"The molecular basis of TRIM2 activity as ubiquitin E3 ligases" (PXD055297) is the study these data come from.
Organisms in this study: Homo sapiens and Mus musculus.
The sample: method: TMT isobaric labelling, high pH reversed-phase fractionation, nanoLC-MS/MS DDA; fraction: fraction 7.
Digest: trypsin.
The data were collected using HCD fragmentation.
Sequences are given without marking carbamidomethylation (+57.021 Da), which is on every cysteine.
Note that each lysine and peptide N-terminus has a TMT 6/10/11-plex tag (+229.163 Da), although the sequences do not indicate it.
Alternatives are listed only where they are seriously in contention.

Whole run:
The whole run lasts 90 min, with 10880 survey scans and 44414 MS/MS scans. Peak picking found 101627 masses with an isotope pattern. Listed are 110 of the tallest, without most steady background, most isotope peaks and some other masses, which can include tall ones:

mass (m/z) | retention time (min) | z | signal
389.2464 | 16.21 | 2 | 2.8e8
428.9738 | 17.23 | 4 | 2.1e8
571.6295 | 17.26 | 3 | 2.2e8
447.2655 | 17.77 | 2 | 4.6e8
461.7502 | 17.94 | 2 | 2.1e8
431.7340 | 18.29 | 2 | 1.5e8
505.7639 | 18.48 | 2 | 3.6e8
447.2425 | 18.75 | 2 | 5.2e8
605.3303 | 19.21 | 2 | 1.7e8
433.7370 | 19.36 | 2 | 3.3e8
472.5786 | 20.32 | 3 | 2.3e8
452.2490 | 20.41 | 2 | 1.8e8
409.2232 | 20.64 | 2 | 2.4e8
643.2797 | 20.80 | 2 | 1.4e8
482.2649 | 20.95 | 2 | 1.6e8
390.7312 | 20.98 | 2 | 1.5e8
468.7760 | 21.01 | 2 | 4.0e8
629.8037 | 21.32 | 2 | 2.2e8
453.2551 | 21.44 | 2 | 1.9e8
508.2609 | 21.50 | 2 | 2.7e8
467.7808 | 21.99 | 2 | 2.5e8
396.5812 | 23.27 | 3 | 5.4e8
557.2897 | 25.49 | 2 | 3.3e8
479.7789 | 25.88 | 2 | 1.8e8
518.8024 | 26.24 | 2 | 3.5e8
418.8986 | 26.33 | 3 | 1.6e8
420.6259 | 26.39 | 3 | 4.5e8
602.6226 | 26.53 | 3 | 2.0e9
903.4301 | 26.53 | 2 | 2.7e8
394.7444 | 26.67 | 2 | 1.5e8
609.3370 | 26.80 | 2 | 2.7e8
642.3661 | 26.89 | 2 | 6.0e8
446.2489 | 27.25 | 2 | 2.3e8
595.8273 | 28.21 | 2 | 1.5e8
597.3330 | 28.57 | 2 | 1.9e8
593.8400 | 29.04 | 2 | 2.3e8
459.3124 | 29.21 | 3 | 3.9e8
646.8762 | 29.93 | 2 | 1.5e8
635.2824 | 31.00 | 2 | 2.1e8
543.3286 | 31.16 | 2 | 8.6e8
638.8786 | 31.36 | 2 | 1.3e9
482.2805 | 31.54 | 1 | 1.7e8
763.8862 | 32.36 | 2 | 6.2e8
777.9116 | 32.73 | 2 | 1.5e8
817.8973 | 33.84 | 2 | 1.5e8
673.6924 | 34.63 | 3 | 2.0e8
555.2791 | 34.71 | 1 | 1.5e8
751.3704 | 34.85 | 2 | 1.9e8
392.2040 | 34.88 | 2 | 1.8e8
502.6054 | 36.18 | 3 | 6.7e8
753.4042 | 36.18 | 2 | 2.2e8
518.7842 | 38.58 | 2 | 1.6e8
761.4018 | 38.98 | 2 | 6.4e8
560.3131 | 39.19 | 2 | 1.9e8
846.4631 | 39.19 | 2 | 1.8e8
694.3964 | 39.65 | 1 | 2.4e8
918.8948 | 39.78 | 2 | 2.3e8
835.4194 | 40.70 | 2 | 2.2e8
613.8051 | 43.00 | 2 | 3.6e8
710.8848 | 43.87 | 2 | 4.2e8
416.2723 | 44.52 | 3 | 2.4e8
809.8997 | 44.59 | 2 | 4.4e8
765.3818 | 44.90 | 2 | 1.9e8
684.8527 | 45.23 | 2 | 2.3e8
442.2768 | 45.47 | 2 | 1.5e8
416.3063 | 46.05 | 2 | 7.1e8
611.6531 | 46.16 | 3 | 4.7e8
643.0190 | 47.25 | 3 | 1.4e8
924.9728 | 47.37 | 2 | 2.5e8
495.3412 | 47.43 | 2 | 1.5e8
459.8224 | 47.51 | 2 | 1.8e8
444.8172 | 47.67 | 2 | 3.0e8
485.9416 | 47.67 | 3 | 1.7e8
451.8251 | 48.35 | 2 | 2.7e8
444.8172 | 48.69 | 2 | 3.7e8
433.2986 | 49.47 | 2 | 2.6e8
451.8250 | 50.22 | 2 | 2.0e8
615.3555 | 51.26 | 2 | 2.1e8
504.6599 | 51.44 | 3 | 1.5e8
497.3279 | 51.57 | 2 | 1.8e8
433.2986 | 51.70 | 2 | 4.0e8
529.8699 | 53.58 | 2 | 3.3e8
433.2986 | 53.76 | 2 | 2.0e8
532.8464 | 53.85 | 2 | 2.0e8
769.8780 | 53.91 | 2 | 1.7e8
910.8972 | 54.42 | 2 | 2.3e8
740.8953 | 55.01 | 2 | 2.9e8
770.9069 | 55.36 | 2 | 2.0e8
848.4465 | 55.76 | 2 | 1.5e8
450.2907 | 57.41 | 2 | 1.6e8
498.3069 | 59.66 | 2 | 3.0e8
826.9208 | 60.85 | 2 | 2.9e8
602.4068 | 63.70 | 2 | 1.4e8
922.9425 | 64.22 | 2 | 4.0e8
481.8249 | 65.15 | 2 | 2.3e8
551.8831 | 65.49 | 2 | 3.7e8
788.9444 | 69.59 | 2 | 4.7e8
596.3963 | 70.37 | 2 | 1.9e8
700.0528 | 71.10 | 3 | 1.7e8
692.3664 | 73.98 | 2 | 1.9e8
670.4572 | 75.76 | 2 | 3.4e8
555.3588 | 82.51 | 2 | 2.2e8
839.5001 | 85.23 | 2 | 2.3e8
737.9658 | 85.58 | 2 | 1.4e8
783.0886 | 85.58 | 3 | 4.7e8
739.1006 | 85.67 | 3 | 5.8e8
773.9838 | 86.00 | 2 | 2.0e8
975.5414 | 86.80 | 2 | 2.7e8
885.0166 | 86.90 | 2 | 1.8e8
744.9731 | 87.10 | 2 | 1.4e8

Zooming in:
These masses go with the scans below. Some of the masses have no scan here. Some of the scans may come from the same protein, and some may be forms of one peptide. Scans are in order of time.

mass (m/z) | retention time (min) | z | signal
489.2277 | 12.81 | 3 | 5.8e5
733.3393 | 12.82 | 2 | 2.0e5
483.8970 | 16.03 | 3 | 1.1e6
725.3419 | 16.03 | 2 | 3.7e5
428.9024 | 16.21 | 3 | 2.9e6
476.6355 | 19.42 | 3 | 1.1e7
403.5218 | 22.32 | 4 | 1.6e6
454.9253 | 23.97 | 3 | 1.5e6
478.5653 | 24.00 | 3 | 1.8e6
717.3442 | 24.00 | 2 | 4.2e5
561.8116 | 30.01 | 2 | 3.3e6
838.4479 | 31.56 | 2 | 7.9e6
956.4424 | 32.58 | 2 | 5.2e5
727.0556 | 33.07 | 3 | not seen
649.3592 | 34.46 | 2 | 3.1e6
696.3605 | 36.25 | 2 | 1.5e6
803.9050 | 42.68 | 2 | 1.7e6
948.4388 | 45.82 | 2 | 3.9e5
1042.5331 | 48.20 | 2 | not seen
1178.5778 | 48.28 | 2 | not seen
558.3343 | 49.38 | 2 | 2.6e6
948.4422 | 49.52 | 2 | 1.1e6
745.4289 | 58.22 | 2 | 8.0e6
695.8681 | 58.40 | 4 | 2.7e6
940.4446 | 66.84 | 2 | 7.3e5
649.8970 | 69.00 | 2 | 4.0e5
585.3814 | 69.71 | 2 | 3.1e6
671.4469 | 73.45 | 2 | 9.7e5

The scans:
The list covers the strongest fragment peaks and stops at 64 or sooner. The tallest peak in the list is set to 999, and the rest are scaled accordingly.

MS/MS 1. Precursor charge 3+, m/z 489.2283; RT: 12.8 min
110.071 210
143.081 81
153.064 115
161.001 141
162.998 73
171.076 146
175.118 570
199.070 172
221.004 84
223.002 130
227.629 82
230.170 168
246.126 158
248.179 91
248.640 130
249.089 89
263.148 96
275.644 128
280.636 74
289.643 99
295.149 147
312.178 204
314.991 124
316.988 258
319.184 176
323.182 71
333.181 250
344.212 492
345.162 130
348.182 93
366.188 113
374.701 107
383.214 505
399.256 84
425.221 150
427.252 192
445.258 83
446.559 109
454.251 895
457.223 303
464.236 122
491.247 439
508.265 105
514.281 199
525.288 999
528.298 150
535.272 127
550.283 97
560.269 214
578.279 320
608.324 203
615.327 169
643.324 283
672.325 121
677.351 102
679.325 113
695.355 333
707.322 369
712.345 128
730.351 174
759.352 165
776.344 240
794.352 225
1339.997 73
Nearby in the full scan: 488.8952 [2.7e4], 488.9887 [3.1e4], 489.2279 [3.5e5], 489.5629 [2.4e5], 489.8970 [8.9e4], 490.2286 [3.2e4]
Best hit: NM[Oxidation]SESM[Oxidation]AAAHR (prob. 99%)
Source protein: NEDD4 family-interacting protein 2 (Ndfip2, Q91ZP6)
Peaks accounted for:
| m/z | ion |
|---|---|
| 110.071 | Imm-H |
| 143.081 | int. AA |
| 175.118 | y1 |
| 227.629 | y4++ |
| 230.170 | tag ion |
| 263.148 | y5++ |
| 295.149 | y2-NH3 |
| 312.178 | y2 |
| 344.212 | b1 |
| 366.188 | y3-NH3 |
| 383.214 | y3 |
| 427.252 | b2-CH4SO |
| 454.251 | y4 |
| 491.247 | b2 |
| 508.265 | y5-NH3 |
| 514.281 | b3-CH4SO |
| 525.288 | y5 |
| 550.283 | a3 |
| 560.269 | b3-H2O |
| 578.279 | b3 |
| 608.324 | y6-CH4SO |
| 643.324 | b4-CH4SO |
| 672.325 | y6 |
| 679.325 | a4 |
| 695.355 | y7-CH4SO |
| 707.322 | b4 |
| 730.351 | b5-CH4SO |
| 759.352 | y7 |
| 776.344 | b5-H2O |
| 794.352 | b5 |

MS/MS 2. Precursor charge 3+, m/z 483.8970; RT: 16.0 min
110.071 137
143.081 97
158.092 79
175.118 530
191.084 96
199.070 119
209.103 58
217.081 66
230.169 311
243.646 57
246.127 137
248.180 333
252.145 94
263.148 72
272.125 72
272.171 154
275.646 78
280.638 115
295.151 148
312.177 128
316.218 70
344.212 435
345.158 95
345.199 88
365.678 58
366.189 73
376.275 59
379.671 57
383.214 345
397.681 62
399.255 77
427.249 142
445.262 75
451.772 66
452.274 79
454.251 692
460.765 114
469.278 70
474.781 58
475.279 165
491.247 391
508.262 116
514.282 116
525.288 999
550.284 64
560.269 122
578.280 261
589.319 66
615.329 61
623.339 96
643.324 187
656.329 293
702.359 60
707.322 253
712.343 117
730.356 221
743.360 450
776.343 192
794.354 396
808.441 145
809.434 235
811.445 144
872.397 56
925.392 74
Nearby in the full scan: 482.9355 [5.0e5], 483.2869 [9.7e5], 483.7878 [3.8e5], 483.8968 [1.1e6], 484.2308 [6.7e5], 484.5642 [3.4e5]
Relative to scan 1, this peptide measures about 15.99 Da lighter. The peaks in common include that scan's b4, b5, y1, y2, y3, y4, y5 and y5++. Moved by the same mass: scan 1's y6 to 656.329, y7 to 743.360.
Best hit: NM[Oxidation]SESMAAAHR (prob. 99%)
Source protein: NEDD4 family-interacting protein 2 (Ndfip2, Q91ZP6)
Peaks accounted for:
| m/z | ion |
|---|---|
| 110.071 | Imm-H |
| 143.081 | int. AA |
| 158.092 | y1-NH3 |
| 175.118 | y1 |
| 199.070 | int. SE-H2O |
| 209.103 | int. AH |
| 217.081 | int. SE |
| 230.169 | tag ion |
| 263.148 | y5++ |
| 295.151 | y2-NH3 |
| 312.177 | y2 |
| 316.218 | a1 |
| 344.212 | b1 |
| 345.158 | int. MAAA |
| 366.189 | y3-NH3 |
| 383.214 | y3 |
| 427.249 | b2-CH4SO |
| 454.251 | y4 |
| 491.247 | b2 |
| 508.262 | y5-NH3 |
| 514.282 | b3-CH4SO |
| 525.288 | y5 |
| 550.284 | a3 |
| 560.269 | b3-H2O |
| 578.280 | b3 |
| 643.324 | b4-CH4SO |
| 656.329 | y6 |
| 707.322 | b4 |
| 730.356 | b5-CH4SO |
| 743.360 | y7 |
| 776.343 | b5-H2O |
| 794.354 | b5 |
| 872.397 | y8 |
| 925.392 | b6 |

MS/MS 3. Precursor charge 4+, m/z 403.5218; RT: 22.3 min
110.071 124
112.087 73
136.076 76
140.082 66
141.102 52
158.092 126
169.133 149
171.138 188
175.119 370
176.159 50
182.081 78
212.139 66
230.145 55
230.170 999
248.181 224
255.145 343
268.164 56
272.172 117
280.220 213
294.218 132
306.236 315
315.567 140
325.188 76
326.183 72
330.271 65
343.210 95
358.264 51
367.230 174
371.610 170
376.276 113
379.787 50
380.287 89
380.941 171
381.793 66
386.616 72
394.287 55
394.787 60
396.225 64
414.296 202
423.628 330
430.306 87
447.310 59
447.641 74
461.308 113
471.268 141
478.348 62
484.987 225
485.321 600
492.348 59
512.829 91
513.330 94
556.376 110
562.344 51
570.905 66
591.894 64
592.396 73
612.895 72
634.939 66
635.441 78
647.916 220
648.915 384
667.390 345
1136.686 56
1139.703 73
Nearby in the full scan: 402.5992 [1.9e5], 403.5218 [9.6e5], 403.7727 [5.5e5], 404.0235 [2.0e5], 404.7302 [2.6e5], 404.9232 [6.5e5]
Best hit: KKPVQAPR (prob. 99%)
Source protein: Solute carrier family 12 member 5 (Slc12a5, Q91V14)
Peaks accounted for:
| m/z | ion |
|---|---|
| 112.087 | Imm-R-NH3 |
| 158.092 | y1-NH3 |
| 175.119 | y1 |
| 230.170 | tag ion |
| 255.145 | y2-NH3 |
| 272.172 | y2 |
| 294.218 | b1++ |
| 315.567 | b2+++ |
| 325.188 | int. PVQ |
| 326.183 | y3-NH3 |
| 343.210 | y3 |
| 380.941 | b4+++ |
| 396.225 | int. PVQA |
| 423.628 | b5+++ |
| 447.310 | b6+++ |
| 447.641 | b6+++ M+1 |
| 471.268 | y4 |
| 512.829 | y7++ |
| 513.330 | y7++ M+1 |
| 570.905 | b4++ |
| 634.939 | b5++ |
| 635.441 | b5++ M+1 |
| 667.390 | y6 |

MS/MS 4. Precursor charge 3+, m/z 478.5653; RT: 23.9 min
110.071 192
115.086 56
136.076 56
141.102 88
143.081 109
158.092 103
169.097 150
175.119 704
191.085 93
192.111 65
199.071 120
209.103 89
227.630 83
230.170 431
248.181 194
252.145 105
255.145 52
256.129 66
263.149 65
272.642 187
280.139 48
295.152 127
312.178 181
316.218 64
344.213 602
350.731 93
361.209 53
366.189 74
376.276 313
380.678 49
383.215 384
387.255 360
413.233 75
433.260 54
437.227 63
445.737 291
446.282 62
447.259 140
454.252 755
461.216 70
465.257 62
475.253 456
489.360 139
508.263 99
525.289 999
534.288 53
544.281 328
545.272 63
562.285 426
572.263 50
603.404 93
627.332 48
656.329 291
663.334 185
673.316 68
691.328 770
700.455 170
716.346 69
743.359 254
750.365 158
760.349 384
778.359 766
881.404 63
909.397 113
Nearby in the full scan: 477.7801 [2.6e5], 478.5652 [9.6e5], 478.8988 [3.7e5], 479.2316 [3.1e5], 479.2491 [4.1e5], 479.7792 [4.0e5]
Relative to scan 2, this peptide measures about 16.00 Da lighter. The peaks in common include scan 2's y1, y2, y3, y4, y5, y5++, y6 and y7. Moved by the same mass: scan 2's b2 to 475.253, b3 to 562.285, b4 to 691.328, b5 to 778.359, b6 to 909.397.
Best hit: NMSESMAAAHR (prob. 99%)
Source protein: NEDD4 family-interacting protein 2 (Ndfip2, Q91ZP6)
Peaks accounted for:
| m/z | ion |
|---|---|
| 110.071 | Imm-H |
| 115.086 | int. AA-CO |
| 143.081 | int. AA |
| 158.092 | y1-NH3 |
| 175.119 | y1 |
| 192.111 | y3++ |
| 209.103 | int. AH |
| 227.630 | y4++ |
| 230.170 | tag ion |
| 263.149 | y5++ |
| 280.139 | int. AAH |
| 295.152 | y2-NH3 |
| 312.178 | y2 |
| 316.218 | a1 |
| 344.213 | b1 |
| 366.189 | y3-NH3 |
| 383.215 | y3 |
| 437.227 | y4-NH3 |
| 447.259 | a2 |
| 454.252 | y4 |
| 475.253 | b2 |
| 508.263 | y5-NH3 |
| 525.289 | y5 |
| 534.288 | a3 |
| 562.285 | b3 |
| 656.329 | y6 |
| 663.334 | a4 |
| 673.316 | b4-H2O |
| 691.328 | b4 |
| 743.359 | y7 |
| 750.365 | a5 |
| 760.349 | b5-H2O |
| 778.359 | b5 |
| 881.404 | a6 |
| 909.397 | b6 |

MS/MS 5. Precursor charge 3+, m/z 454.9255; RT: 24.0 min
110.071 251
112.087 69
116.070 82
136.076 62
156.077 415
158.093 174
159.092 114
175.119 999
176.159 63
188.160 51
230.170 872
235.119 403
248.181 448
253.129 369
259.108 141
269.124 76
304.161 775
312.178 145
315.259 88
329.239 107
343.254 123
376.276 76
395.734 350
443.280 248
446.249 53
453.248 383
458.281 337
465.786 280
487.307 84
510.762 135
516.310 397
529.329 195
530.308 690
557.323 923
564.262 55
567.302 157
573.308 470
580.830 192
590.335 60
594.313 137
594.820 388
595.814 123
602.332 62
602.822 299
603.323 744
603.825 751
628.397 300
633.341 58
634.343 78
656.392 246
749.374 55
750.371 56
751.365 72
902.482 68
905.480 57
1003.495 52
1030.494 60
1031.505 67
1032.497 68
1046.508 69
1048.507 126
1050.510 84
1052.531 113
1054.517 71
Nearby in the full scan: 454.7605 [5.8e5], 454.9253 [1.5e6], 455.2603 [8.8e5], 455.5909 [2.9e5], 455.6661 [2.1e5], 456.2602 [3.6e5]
Best hit: IDDKEER (prob. 90%); LDDKEER (prob. 10%)
I/L variants: identical fragment masses.
Source protein: Roundabout homolog 2 (Robo2, Q7TPD3) (or a close relative)
Peaks accounted for under the best match:
| m/z | ion |
|---|---|
| 112.087 | Imm-R-NH3 |
| 158.093 | y1-NH3 |
| 175.119 | y1 |
| 230.170 | tag ion |
| 304.161 | y2 |
| 315.259 | a1 |
| 343.254 | b1 |
| 395.734 | y4++ |
| 453.248 | y5++ |
| 458.281 | b2 |
| 465.786 | b4++ |
| 510.762 | y6++ |
| 530.308 | b5++ |
| 573.308 | b3 |
| 602.332 | int. DKE |
| 905.480 | y5 |
| 1003.495 | y6-NH3 |

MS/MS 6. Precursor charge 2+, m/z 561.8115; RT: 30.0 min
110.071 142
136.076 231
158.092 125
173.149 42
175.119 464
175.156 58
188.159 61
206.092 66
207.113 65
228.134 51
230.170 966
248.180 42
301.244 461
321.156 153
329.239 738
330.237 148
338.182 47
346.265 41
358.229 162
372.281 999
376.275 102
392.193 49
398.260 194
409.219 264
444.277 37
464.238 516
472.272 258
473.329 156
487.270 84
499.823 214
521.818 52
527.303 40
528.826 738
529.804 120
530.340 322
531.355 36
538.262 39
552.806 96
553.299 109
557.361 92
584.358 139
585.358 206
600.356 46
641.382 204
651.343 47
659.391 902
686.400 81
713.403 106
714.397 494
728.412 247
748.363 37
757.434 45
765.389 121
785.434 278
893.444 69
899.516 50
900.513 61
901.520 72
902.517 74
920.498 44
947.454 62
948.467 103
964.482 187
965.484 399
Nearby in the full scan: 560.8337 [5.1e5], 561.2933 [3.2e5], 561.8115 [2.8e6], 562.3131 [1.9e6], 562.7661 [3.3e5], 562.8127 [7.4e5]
Best hit: QNLEAYR (prob. 90%)
Source protein: Peregrin (Brpf1, B2RRD7)
Peaks accounted for:
| m/z | ion |
|---|---|
| 136.076 | Imm-Y |
| 158.092 | y1-NH3 |
| 175.119 | y1 |
| 230.170 | tag ion |
| 321.156 | y2-NH3 |
| 330.237 | a1 |
| 338.182 | y2 |
| 358.229 | b1 |
| 392.193 | y3-NH3 |
| 409.219 | y3 |
| 444.277 | a2 |
| 472.272 | b2 |
| 538.262 | y4 |
| 552.806 | precursor-H2O++ |
| 553.299 | precursor-NH3++ |
| 557.361 | a3 |
| 585.358 | b3 |
| 651.343 | y5 |
| 686.400 | a4 |
| 714.397 | b4 |
| 748.363 | y6-NH3 |
| 765.389 | y6 |
| 785.434 | b5 |

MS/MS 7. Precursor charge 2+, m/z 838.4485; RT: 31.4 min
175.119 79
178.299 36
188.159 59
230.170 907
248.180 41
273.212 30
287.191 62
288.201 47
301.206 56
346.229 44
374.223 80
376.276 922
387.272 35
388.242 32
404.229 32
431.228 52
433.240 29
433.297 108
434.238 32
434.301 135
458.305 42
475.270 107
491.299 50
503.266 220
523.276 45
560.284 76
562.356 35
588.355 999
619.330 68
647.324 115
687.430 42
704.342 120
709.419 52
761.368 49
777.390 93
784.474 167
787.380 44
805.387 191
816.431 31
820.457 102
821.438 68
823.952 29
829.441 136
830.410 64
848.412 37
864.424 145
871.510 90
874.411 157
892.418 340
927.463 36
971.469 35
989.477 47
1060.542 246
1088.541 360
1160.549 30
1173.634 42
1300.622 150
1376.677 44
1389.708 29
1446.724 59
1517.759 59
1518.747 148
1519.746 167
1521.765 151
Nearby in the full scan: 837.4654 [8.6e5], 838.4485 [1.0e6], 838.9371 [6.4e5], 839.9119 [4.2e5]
Best hit: GSEGSGTSPVPDK (prob. 99%)
Source protein: Small ribosomal subunit protein uS2m (Mrps2, Q924T2)
Peaks accounted for:
| m/z | ion |
|---|---|
| 230.170 | tag ion |
| 287.191 | b1 |
| 346.229 | a2 |
| 374.223 | b2 |
| 376.276 | y1 |
| 475.270 | a3 |
| 491.299 | y2 |
| 503.266 | b3 |
| 560.284 | b4 |
| 588.355 | y3 |
| 647.324 | b5 |
| 687.430 | y4 |
| 704.342 | b6 |
| 777.390 | a7 |
| 784.474 | y5 |
| 787.380 | b7-H2O |
| 805.387 | b7 |
| 829.441 | precursor-H2O++ |
| 864.424 | a8 |
| 871.510 | y6 |
| 874.411 | b8-H2O |
| 892.418 | b8 |
| 971.469 | b9-H2O |
| 989.477 | b9 |
| 1060.542 | a10 |
| 1088.541 | b10 |
| 1173.634 | y10 |
| 1300.622 | b12 |
| 1389.708 | y12 |

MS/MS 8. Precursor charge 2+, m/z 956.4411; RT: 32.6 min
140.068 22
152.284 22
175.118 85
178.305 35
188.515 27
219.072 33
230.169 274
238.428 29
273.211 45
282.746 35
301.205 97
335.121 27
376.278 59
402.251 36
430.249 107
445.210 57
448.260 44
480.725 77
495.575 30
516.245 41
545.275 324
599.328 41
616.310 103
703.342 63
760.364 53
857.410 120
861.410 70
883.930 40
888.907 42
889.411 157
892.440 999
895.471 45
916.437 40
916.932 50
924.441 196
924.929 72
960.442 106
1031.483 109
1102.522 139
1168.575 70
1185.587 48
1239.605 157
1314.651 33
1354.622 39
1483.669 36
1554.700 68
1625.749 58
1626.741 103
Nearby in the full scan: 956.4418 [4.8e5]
Best hit: AEDASGEAAAM[Oxidation]LNNM[Oxidation]R (prob. 99%)
Source protein: Solute carrier family 12 member 5 (Slc12a5, Q91V14)
Peaks accounted for:
| m/z | ion |
|---|---|
| 175.118 | y1 |
| 230.169 | tag ion |
| 273.211 | a1 |
| 301.205 | b1 |
| 402.251 | a2 |
| 430.249 | b2 |
| 545.275 | b3 |
| 599.328 | y5-CH4SO |
| 616.310 | b4 |
| 703.342 | b5 |
| 760.364 | b6 |
| 861.410 | a7 |
| 889.411 | b7 |
| 924.441 | precursor-CH4SO++ |
| 960.442 | b8 |
| 1031.483 | b9 |
| 1102.522 | b10 |

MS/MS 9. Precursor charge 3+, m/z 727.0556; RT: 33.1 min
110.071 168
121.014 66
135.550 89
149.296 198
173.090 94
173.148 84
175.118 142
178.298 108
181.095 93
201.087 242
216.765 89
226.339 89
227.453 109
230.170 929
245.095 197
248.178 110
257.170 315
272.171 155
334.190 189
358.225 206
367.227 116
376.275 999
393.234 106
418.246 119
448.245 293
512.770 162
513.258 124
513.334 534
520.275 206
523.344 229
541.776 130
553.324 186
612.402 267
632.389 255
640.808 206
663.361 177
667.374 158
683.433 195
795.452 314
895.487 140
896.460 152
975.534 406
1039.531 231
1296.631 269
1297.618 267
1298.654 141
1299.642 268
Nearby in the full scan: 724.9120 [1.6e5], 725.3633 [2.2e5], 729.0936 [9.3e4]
Best hit: HSVNLDEGESAQAVHK (prob. 99%)
Source protein: Proliferation marker protein Ki-67 (Mki67, E9PVX6)
Peaks accounted for:
| m/z | ion |
|---|---|
| 110.071 | Imm-H |
| 230.170 | tag ion |
| 257.170 | y2++ |
| 334.190 | b4++ |
| 367.227 | b1 |
| 376.275 | y1 |
| 448.245 | b6++ |
| 512.770 | b7++ |
| 513.334 | y2 |
| 553.324 | b3 |
| 612.402 | y3 |
| 640.808 | b10-NH3++ |
| 667.374 | b4 |
| 683.433 | y4 |
| 895.487 | b6 |
| 1297.618 | b10 |

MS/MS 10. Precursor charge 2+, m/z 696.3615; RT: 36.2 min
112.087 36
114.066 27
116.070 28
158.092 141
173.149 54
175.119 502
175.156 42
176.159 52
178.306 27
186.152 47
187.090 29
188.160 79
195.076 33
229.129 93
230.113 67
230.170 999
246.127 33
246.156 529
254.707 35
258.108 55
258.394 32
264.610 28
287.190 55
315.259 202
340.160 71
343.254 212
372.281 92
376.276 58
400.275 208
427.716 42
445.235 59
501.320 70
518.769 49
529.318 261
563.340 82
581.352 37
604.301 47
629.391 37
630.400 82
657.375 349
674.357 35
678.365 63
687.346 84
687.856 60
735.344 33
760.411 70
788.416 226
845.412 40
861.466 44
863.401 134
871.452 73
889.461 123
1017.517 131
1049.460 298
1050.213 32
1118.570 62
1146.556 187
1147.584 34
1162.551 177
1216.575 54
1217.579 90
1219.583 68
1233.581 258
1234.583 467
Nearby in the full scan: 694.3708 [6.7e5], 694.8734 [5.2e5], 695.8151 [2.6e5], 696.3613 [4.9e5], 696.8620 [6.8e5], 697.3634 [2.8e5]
Best hit: LGEQMTQEAR (prob. 99%)
Source protein: Peregrin (Brpf1, B2RRD7)
Peaks accounted for:
| m/z | ion |
|---|---|
| 112.087 | Imm-R-NH3 |
| 158.092 | y1-NH3 |
| 175.119 | y1 |
| 229.129 | y2-NH3 |
| 230.113 | int. TQ |
| 230.170 | tag ion |
| 246.156 | y2 |
| 258.108 | int. EQ |
| 315.259 | a1 |
| 343.254 | b1 |
| 372.281 | a2 |
| 400.275 | b2 |
| 501.320 | a3 |
| 529.318 | b3 |
| 604.301 | y5 |
| 657.375 | b4 |
| 735.344 | y6 |
| 788.416 | b5 |
| 861.466 | a6 |
| 863.401 | y7 |
| 871.452 | b6-H2O |
| 889.461 | b6 |
| 1017.517 | b7 |
| 1049.460 | y9 |
| 1118.570 | a8 |
| 1146.556 | b8 |

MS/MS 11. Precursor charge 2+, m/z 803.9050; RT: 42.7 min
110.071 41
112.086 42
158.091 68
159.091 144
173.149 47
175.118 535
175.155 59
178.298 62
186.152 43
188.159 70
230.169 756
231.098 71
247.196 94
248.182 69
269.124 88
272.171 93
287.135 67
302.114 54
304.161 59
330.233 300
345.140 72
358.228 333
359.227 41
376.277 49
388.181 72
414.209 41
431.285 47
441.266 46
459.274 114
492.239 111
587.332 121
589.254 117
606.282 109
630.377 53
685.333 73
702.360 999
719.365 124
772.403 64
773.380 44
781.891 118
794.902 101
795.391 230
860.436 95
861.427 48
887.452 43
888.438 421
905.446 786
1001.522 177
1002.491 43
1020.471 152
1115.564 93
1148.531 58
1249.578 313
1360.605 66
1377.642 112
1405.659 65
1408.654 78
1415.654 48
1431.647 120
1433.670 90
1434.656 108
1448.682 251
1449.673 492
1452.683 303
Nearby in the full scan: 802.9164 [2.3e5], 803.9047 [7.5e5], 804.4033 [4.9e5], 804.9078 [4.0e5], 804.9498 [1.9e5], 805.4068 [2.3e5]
Best hit: QTQDWINSTER (prob. 99%)
Source protein: Roundabout homolog 2 (Robo2, Q7TPD3)
Peaks accounted for:
| m/z | ion |
|---|---|
| 112.086 | Imm-R-NH3 |
| 158.091 | y1-NH3 |
| 159.091 | Imm-W |
| 175.118 | y1 |
| 230.169 | tag ion |
| 231.098 | int. TE |
| 287.135 | y2-NH3 |
| 302.114 | int. DW |
| 304.161 | y2 |
| 330.233 | a1 |
| 345.140 | int. TQD |
| 358.228 | b1 |
| 388.181 | y3-NH3 |
| 414.209 | int. WIN |
| 441.266 | b2-H2O |
| 459.274 | b2 |
| 492.239 | y4 |
| 587.332 | b3 |
| 589.254 | y5-NH3 |
| 606.282 | y5 |
| 685.333 | b4-NH3 |
| 702.360 | b4 |
| 719.365 | y6 |
| 794.902 | precursor-H2O++ |
| 795.391 | precursor-NH3++ |
| 888.438 | b5 |
| 905.446 | y7 |
| 1001.522 | b6 |
| 1020.471 | y8 |
| 1115.564 | b7 |
| 1148.531 | y9 |
| 1249.578 | y10 |
| 1415.654 | b10-NH3 |

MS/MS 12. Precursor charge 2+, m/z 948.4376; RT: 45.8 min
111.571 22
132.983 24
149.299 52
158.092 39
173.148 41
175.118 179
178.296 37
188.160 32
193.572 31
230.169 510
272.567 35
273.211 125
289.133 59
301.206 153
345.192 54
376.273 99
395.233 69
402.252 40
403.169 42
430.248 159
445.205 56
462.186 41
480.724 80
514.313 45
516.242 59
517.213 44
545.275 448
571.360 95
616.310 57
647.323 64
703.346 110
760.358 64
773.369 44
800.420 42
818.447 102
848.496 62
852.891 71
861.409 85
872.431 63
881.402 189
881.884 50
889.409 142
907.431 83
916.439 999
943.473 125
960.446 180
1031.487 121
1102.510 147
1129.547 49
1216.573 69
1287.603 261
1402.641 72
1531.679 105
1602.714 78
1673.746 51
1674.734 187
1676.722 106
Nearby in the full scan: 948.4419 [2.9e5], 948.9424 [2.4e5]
Relative to scan 8, the neutral mass is about 16.01 Da lighter. Recurring here: scan 8's b4, b5, b6, b7, b8, b9, b10 and y1.
Best hit: AEDASGEAAAM[Oxidation]LNNMR (prob. 99%)
Source protein: Solute carrier family 12 member 5 (Slc12a5, Q91V14)
Peaks accounted for:
| m/z | ion |
|---|---|
| 158.092 | y1-NH3 |
| 175.118 | y1 |
| 230.169 | tag ion |
| 273.211 | a1 |
| 289.133 | y2-NH3 |
| 301.206 | b1 |
| 402.252 | a2 |
| 403.169 | y3-NH3 |
| 430.248 | b2 |
| 517.213 | y4-NH3 |
| 545.275 | b3 |
| 616.310 | b4 |
| 647.323 | y5 |
| 703.346 | b5 |
| 760.358 | b6 |
| 861.409 | a7 |
| 872.431 | y8-CH4SO |
| 889.409 | b7 |
| 916.439 | precursor-CH4SO++ |
| 943.473 | y9-CH4SO |
| 960.446 | b8 |
| 1031.487 | b9 |
| 1102.510 | b10 |
| 1216.573 | y12-CH4SO |
| 1287.603 | y13-CH4SO |
| 1531.679 | y15-CH4SO |

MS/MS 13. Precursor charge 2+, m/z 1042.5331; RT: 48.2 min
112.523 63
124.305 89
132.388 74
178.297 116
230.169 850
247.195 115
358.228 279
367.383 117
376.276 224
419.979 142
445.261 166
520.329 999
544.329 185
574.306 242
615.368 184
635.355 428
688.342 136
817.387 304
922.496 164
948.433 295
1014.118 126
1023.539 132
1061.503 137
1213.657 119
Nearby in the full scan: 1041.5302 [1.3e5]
Best hit: QSENEMLTSTVN[Deamidated]GSK (prob. 99%)
Source protein: Proliferation marker protein Ki-67 (Mki67, E9PVX6)
Peaks accounted for:
| m/z | ion |
|---|---|
| 230.169 | tag ion |
| 358.228 | b1 |
| 376.276 | y1 |
| 445.261 | b2 |
| 520.329 | y3 |
| 574.306 | b3 |
| 635.355 | y4 |
| 688.342 | b4 |
| 817.387 | b5 |
| 922.496 | y7 |
| 948.433 | b6 |
| 1023.539 | y8 |
| 1061.503 | b7 |

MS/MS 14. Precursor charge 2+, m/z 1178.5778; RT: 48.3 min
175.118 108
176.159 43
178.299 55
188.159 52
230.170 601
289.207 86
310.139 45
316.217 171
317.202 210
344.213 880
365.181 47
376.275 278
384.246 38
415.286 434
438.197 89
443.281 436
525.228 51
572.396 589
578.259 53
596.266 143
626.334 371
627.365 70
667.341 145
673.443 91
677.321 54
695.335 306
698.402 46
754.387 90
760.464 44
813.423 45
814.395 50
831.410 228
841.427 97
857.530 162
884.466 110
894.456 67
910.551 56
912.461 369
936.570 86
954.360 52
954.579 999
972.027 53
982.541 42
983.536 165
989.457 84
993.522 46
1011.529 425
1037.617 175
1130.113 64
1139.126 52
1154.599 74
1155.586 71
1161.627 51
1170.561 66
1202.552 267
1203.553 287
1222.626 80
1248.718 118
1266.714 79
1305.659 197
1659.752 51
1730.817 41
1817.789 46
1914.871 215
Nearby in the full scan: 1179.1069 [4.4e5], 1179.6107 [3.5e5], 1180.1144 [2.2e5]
Best hit: NVPSAGGGIGDGGQEPTTGNWR (prob. 90%)
Source protein: Dynamin-1-like protein (Dnm1l, Q8K1M6)
Peaks accounted for:
| m/z | ion |
|---|---|
| 175.118 | y1 |
| 230.170 | tag ion |
| 316.217 | a1 |
| 344.213 | b1 |
| 415.286 | a2 |
| 443.281 | b2 |
| 627.365 | b4 |
| 698.402 | b5 |
| 831.410 | y7 |
| 1154.599 | b11 |
| 1202.552 | y11 |
| 1203.553 | y11 M+1 |

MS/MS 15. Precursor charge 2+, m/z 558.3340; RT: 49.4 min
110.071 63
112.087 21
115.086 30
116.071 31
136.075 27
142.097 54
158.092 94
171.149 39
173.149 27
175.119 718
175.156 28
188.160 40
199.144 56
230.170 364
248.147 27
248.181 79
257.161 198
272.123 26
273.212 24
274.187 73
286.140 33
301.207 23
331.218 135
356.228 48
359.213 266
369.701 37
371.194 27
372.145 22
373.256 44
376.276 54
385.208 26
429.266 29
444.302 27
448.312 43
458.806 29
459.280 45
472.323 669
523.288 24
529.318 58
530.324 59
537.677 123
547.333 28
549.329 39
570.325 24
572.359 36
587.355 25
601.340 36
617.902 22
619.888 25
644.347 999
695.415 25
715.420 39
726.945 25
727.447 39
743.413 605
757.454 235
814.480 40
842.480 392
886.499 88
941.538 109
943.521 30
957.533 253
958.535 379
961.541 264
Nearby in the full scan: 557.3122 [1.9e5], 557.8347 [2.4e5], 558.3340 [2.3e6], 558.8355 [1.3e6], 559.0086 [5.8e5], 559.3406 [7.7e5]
Best hit: ELGDVVVR (prob. 99%)
Source protein: Roundabout homolog 2 (Robo2, Q7TPD3)
Peaks accounted for:
| m/z | ion |
|---|---|
| 112.087 | Imm-R-NH3 |
| 158.092 | y1-NH3 |
| 171.149 | int. VV-CO |
| 175.119 | y1 |
| 199.144 | int. VV |
| 230.170 | tag ion |
| 257.161 | y2-NH3 |
| 272.123 | int. GDV |
| 274.187 | y2 |
| 286.140 | int. LGD |
| 331.218 | a1 |
| 356.228 | y3-NH3 |
| 359.213 | b1 |
| 371.194 | int. GDVV |
| 373.256 | y3 |
| 385.208 | int. LGDV |
| 444.302 | a2 |
| 472.323 | y4 |
| 529.318 | b3 |
| 549.329 | precursor-H2O++ |
| 570.325 | y5-NH3 |
| 587.355 | y5 |
| 644.347 | b4 |
| 715.420 | a5 |
| 743.413 | b5 |
| 757.454 | y7 |
| 842.480 | b6 |

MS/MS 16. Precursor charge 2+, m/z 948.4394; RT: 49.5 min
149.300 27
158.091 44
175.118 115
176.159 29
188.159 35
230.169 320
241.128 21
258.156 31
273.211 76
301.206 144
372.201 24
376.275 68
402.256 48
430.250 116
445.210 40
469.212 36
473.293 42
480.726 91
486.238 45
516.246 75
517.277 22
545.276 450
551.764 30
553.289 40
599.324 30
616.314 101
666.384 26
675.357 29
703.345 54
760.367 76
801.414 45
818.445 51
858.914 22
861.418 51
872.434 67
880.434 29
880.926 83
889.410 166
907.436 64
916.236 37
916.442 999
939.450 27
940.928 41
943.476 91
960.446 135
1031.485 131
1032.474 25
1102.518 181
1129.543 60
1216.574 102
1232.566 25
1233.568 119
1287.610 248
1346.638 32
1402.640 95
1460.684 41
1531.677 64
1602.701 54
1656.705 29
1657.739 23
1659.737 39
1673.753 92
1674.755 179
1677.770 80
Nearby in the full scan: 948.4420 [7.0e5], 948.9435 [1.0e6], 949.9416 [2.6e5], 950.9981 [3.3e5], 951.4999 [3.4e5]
Same precursor as scan 12, but 4 min later. A modification may sit on another residue here, which would move the fragments between the two sites. The peaks in common include scan 12's b4, b5, b6, b7, b8, b9, b10 and y1.
Best hit: AEDASGEAAAMLNNM[Oxidation]R (prob. 98%)
Source protein: Solute carrier family 12 member 5 (Slc12a5, Q91V14)
Peaks accounted for:
| m/z | ion |
|---|---|
| 158.091 | y1-NH3 |
| 175.118 | y1 |
| 230.169 | tag ion |
| 258.156 | y2-CH4SO |
| 273.211 | a1 |
| 301.206 | b1 |
| 372.201 | y3-CH4SO |
| 402.256 | a2 |
| 430.250 | b2 |
| 486.238 | y4-CH4SO |
| 517.277 | a3 |
| 545.276 | b3 |
| 599.324 | y5-CH4SO |
| 616.314 | b4 |
| 703.345 | b5 |
| 760.367 | b6 |
| 861.418 | a7 |
| 872.434 | y8-CH4SO |
| 889.410 | b7 |
| 916.442 | precursor-CH4SO++ |
| 943.476 | y9-CH4SO |
| 960.446 | b8 |
| 1031.485 | b9 |
| 1102.518 | b10 |
| 1129.543 | y11-CH4SO |
| 1216.574 | y12-CH4SO |
| 1233.568 | b11 |
| 1287.610 | y13-CH4SO |
| 1346.638 | b12 |
| 1402.640 | y14-CH4SO |
| 1460.684 | b13 |
| 1531.677 | y15-CH4SO |

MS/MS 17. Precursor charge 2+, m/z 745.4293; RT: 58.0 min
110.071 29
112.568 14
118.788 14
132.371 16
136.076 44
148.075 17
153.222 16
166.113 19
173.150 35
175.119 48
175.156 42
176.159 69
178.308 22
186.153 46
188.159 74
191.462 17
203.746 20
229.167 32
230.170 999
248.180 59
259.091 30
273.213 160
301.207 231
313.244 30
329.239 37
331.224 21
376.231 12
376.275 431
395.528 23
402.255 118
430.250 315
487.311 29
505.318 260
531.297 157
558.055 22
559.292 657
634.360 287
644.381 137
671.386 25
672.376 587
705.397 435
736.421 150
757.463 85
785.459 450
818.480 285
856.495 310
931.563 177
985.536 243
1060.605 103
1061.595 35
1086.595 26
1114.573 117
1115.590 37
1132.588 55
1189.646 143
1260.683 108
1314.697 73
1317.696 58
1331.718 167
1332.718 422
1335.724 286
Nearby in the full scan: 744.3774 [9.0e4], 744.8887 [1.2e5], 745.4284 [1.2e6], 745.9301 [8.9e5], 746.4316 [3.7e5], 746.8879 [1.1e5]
Best hit: AEELLAEEK (prob. 99%)
Source protein: Dynamin-1-like protein (Dnm1l, Q8K1M6)
Peaks accounted for:
| m/z | ion |
|---|---|
| 230.170 | tag ion |
| 259.091 | int. EE |
| 273.213 | a1 |
| 301.207 | b1 |
| 376.275 | y1 |
| 402.255 | a2 |
| 430.250 | b2 |
| 487.311 | y2-H2O |
| 505.318 | y2 |
| 531.297 | a3 |
| 559.292 | b3 |
| 634.360 | y3 |
| 644.381 | a4 |
| 672.376 | b4 |
| 705.397 | y4 |
| 736.421 | precursor-H2O++ |
| 757.463 | a5 |
| 785.459 | b5 |
| 818.480 | y5 |
| 856.495 | b6 |
| 931.563 | y6 |
| 985.536 | b7 |
| 1060.605 | y7 |
| 1114.573 | b8 |
| 1189.646 | y8 |

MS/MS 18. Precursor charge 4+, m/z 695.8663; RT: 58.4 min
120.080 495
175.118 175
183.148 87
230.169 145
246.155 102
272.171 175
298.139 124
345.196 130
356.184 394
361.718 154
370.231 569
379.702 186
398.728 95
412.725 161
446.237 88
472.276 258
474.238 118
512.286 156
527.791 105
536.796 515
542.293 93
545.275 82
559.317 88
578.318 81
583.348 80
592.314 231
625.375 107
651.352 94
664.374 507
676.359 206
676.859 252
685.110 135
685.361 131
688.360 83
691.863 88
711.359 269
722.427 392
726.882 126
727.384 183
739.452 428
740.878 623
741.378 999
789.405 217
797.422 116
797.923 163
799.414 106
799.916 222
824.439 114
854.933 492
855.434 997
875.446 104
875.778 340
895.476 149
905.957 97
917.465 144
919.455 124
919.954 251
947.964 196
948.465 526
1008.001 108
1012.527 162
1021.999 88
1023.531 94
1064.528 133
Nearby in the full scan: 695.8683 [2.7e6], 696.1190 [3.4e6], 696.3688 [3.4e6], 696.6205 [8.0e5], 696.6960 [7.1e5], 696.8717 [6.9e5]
Best hit: DEAGRPVQTPAEIDEGFPLTRPR (prob. 99%)
Source protein: LOC72520 protein (LOC72520, Q811J2)
Peaks accounted for:
| m/z | ion |
|---|---|
| 120.080 | Imm-F |
| 175.118 | y1 |
| 230.169 | tag ion |
| 272.171 | y2 |
| 298.139 | int. PAE |
| 345.196 | b1 |
| 361.718 | y6-NH3++ |
| 370.231 | y6++ |
| 379.702 | b5++ |
| 446.237 | a2 |
| 472.276 | y8++ |
| 474.238 | b2 |
| 512.286 | y4-NH3 |
| 527.791 | y9-H2O++ |
| 536.796 | y9++ |
| 545.275 | b3 |
| 592.314 | b9++ |
| 625.375 | y5-NH3 |
| 676.359 | b11++ |
| 676.859 | b11++ M+1 |
| 722.427 | y6-NH3 |
| 739.452 | y6 |
| 740.878 | b12++ |
| 741.378 | b12++ M+1 |
| 797.422 | b13++ |
| 797.923 | b13++ M+1 |
| 799.414 | y14++ |
| 854.933 | b14++ |
| 855.434 | b14++ M+1 |
| 919.455 | b15++ |
| 919.954 | b15++ M+1 |
| 947.964 | b16++ |
Probable second peptide in the scan: HSQEIAQFQTELAEAR [z=3] - y2 246.155, y5 559.317, y6 688.360, b4 711.359, y7 789.405, b5 824.439, b6 895.476, y8 917.465, b7 1023.531, y9 1064.528

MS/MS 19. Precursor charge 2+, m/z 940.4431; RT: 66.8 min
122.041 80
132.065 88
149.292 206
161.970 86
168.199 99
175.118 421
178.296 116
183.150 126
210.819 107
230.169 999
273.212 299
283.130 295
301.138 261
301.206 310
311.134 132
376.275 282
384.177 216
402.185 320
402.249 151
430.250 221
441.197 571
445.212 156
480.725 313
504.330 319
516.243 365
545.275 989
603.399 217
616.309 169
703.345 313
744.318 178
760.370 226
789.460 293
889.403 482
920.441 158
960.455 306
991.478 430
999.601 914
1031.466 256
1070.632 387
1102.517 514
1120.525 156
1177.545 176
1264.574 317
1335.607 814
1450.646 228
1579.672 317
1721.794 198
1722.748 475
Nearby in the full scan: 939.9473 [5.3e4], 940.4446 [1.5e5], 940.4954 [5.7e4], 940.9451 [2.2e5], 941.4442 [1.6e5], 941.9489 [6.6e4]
Against scan 12, this peptide measures about 15.99 Da lighter. Shared peaks include scan 12's b4, b5, b6, b7, b8, b9, b10 and y1.
Best hit: AEDASGEAAAMLNNMR (prob. 99%)
Source protein: Solute carrier family 12 member 5 (Slc12a5, Q91V14)
Peaks accounted for:
| m/z | ion |
|---|---|
| 175.118 | y1 |
| 230.169 | tag ion |
| 273.212 | a1 |
| 301.206 | b1 |
| 402.249 | a2 |
| 430.250 | b2 |
| 545.275 | b3 |
| 616.309 | b4 |
| 703.345 | b5 |
| 760.370 | b6 |
| 889.403 | b7 |
| 920.441 | y8 |
| 960.455 | b8 |
| 991.478 | y9 |
| 1031.466 | b9 |
| 1102.517 | b10 |
| 1120.525 | y10 |
| 1177.545 | y11 |
| 1264.574 | y12 |
| 1335.607 | y13 |
| 1450.646 | y14 |
| 1579.672 | y15 |

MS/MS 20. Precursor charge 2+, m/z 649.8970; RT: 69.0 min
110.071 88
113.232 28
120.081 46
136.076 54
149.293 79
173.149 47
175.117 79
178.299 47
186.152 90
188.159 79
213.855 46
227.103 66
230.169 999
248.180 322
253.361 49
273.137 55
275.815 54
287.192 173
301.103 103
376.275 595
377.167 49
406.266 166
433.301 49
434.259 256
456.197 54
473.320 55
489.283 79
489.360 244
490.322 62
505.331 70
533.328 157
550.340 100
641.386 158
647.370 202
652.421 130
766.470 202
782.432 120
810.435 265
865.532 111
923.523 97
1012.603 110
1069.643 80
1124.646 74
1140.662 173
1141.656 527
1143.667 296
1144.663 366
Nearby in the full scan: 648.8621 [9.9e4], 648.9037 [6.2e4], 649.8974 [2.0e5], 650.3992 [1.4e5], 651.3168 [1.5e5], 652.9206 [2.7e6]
Best hit: GFVNYLK (prob. 99%)
Source protein: NEDD4 family-interacting protein 2 (Ndfip2, Q91ZP6)
Peaks accounted for:
| m/z | ion |
|---|---|
| 120.081 | Imm-F |
| 136.076 | Imm-Y |
| 230.169 | tag ion |
| 287.192 | b1 |
| 376.275 | y1 |
| 406.266 | a2 |
| 434.259 | b2 |
| 489.360 | y2 |
| 505.331 | a3 |
| 533.328 | b3 |
| 641.386 | precursor-NH3++ |
| 647.370 | b4 |
| 652.421 | y3 |
| 766.470 | y4 |
| 810.435 | b5 |
| 865.532 | y5 |
| 923.523 | b6 |
| 1012.603 | y6 |

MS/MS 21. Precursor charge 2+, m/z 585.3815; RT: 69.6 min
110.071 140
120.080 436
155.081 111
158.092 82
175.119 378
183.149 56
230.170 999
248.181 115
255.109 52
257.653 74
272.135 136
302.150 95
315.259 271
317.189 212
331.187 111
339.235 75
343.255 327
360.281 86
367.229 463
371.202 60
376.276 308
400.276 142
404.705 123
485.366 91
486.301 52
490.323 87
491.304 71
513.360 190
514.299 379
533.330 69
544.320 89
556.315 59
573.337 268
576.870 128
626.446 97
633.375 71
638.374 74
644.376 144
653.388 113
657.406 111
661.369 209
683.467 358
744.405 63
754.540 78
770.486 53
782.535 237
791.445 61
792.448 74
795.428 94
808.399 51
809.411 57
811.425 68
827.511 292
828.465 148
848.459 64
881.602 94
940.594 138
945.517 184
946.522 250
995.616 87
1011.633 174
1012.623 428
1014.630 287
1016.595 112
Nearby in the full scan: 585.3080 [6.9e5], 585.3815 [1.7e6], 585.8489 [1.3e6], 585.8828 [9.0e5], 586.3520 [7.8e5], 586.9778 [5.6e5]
Best hit: LGIIGVVNR (prob. 99%)
Source protein: Dynamin-1-like protein (Dnm1l, Q8K1M6)
Peaks accounted for:
| m/z | ion |
|---|---|
| 158.092 | y1-NH3 |
| 175.119 | y1 |
| 230.170 | tag ion |
| 272.135 | y2-NH3 |
| 315.259 | a1 |
| 343.255 | b1 |
| 371.202 | y3-NH3 |
| 400.276 | b2 |
| 485.366 | a3 |
| 513.360 | b3 |
| 544.320 | y5 |
| 576.870 | precursor-NH3++ |
| 626.446 | b4 |
| 657.406 | y6 |
| 683.467 | b5 |
| 754.540 | a6 |
| 770.486 | y7 |
| 782.535 | b6 |
| 827.511 | y8 |
| 881.602 | b7 |

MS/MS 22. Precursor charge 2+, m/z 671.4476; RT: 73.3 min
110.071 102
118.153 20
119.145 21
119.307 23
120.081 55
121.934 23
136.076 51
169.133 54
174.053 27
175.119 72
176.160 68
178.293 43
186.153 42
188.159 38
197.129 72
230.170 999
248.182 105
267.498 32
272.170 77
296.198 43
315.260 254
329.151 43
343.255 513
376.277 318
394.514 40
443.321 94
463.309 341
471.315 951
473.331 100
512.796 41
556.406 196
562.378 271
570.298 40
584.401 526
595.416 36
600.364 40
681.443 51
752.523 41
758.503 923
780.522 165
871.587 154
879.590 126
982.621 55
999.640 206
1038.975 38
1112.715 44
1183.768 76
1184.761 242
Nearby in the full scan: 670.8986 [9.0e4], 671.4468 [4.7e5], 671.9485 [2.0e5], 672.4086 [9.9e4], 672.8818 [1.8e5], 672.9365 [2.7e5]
Best hit: IQLPVVSK (prob. 99%)
Source protein: Proliferation marker protein Ki-67 (Mki67, E9PVX6)
Peaks accounted for:
| m/z | ion |
|---|---|
| 169.133 | int. PV-CO |
| 197.129 | int. PV |
| 230.170 | tag ion |
| 296.198 | int. PVV |
| 315.260 | a1 |
| 343.255 | b1 |
| 376.277 | y1 |
| 443.321 | a2 |
| 463.309 | y2 |
| 471.315 | b2 |
| 556.406 | a3 |
| 562.378 | y3 |
| 584.401 | b3 |
| 752.523 | a5 |
| 758.503 | y5 |
| 780.522 | b5 |
| 871.587 | y6 |
| 879.590 | b6 |
| 982.621 | y7-NH3 |
| 999.640 | y7 |

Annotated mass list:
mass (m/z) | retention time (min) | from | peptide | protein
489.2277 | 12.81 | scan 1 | NM[Oxidation]SESM[Oxidation]AAAHR | Ndfip2
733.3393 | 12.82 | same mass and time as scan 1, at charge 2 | NM[Oxidation]SESM[Oxidation]AAAHR | Ndfip2
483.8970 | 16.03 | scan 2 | NM[Oxidation]SESMAAAHR | Ndfip2
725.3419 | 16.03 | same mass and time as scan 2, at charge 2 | NM[Oxidation]SESMAAAHR | Ndfip2
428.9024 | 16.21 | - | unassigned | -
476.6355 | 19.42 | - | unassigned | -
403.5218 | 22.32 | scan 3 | KKPVQAPR | Slc12a5
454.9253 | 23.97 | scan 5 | IDDKEER | Robo2 (or a close relative)
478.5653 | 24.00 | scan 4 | NMSESMAAAHR | Ndfip2
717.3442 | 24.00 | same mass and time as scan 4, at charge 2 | NMSESMAAAHR | Ndfip2
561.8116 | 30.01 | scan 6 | QNLEAYR | Brpf1
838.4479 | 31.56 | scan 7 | GSEGSGTSPVPDK | Mrps2
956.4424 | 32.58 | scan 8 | AEDASGEAAAM[Oxidation]LNNM[Oxidation]R | Slc12a5
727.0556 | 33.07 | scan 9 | HSVNLDEGESAQAVHK | Mki67
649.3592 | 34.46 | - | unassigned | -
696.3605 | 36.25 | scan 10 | LGEQMTQEAR | Brpf1
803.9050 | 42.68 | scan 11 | QTQDWINSTER | Robo2
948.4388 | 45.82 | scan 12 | AEDASGEAAAM[Oxidation]LNNMR | Slc12a5
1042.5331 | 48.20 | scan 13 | QSENEMLTSTVN[Deamidated]GSK | Mki67
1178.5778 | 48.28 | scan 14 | NVPSAGGGIGDGGQEPTTGNWR | Dnm1l
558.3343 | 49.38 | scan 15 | ELGDVVVR | Robo2
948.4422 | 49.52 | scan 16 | AEDASGEAAAMLNNM[Oxidation]R | Slc12a5
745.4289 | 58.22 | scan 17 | AEELLAEEK | Dnm1l
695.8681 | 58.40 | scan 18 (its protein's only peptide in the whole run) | DEAGRPVQTPAEIDEGFPLTRPR | LOC72520 protein (Q811J2) (rests on one peptide)
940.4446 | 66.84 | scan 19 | AEDASGEAAAMLNNMR | Slc12a5
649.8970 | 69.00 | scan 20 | GFVNYLK | Ndfip2
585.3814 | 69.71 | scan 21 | LGIIGVVNR | Dnm1l
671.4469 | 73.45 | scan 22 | IQLPVVSK | Mki67

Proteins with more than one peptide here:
- Scans 1, 2, 4 and 20: 2 peptides of NEDD4 family-interacting protein 2 (Ndfip2, Q91ZP6). These scans cover residues 285-291 and 294-304 of its 311 residues.
- Scans 3, 8, 12, 16 and 19: 2 peptides of Solute carrier family 12 member 5 (Slc12a5, Q91V14). These scans cover residues 112-119 and 239-254 of its 1138 residues.
- Scans 5, 11 and 15: 3 peptides of Roundabout homolog 2 (Robo2, Q7TPD3). These scans cover residues 174-180, 637-644 and 1380-1390 of its 1470 residues. 1 of the peptides could also come from a close relative.
- Scans 6 and 10: 2 peptides of Peregrin (Brpf1, B2RRD7). These scans cover residues 679-685 and 1128-1137 of its 1212 residues.
- Scans 9, 13 and 22: 3 peptides of Proliferation marker protein Ki-67 (Mki67, E9PVX6). These scans cover residues 39-46, 336-351 and 1061-1075 of its 3177 residues.
- Scans 14, 17 and 21: 3 peptides of Dynamin-1-like protein (Dnm1l, Q8K1M6). These scans cover residues 239-247, 569-590 and 598-606 of its 736 residues.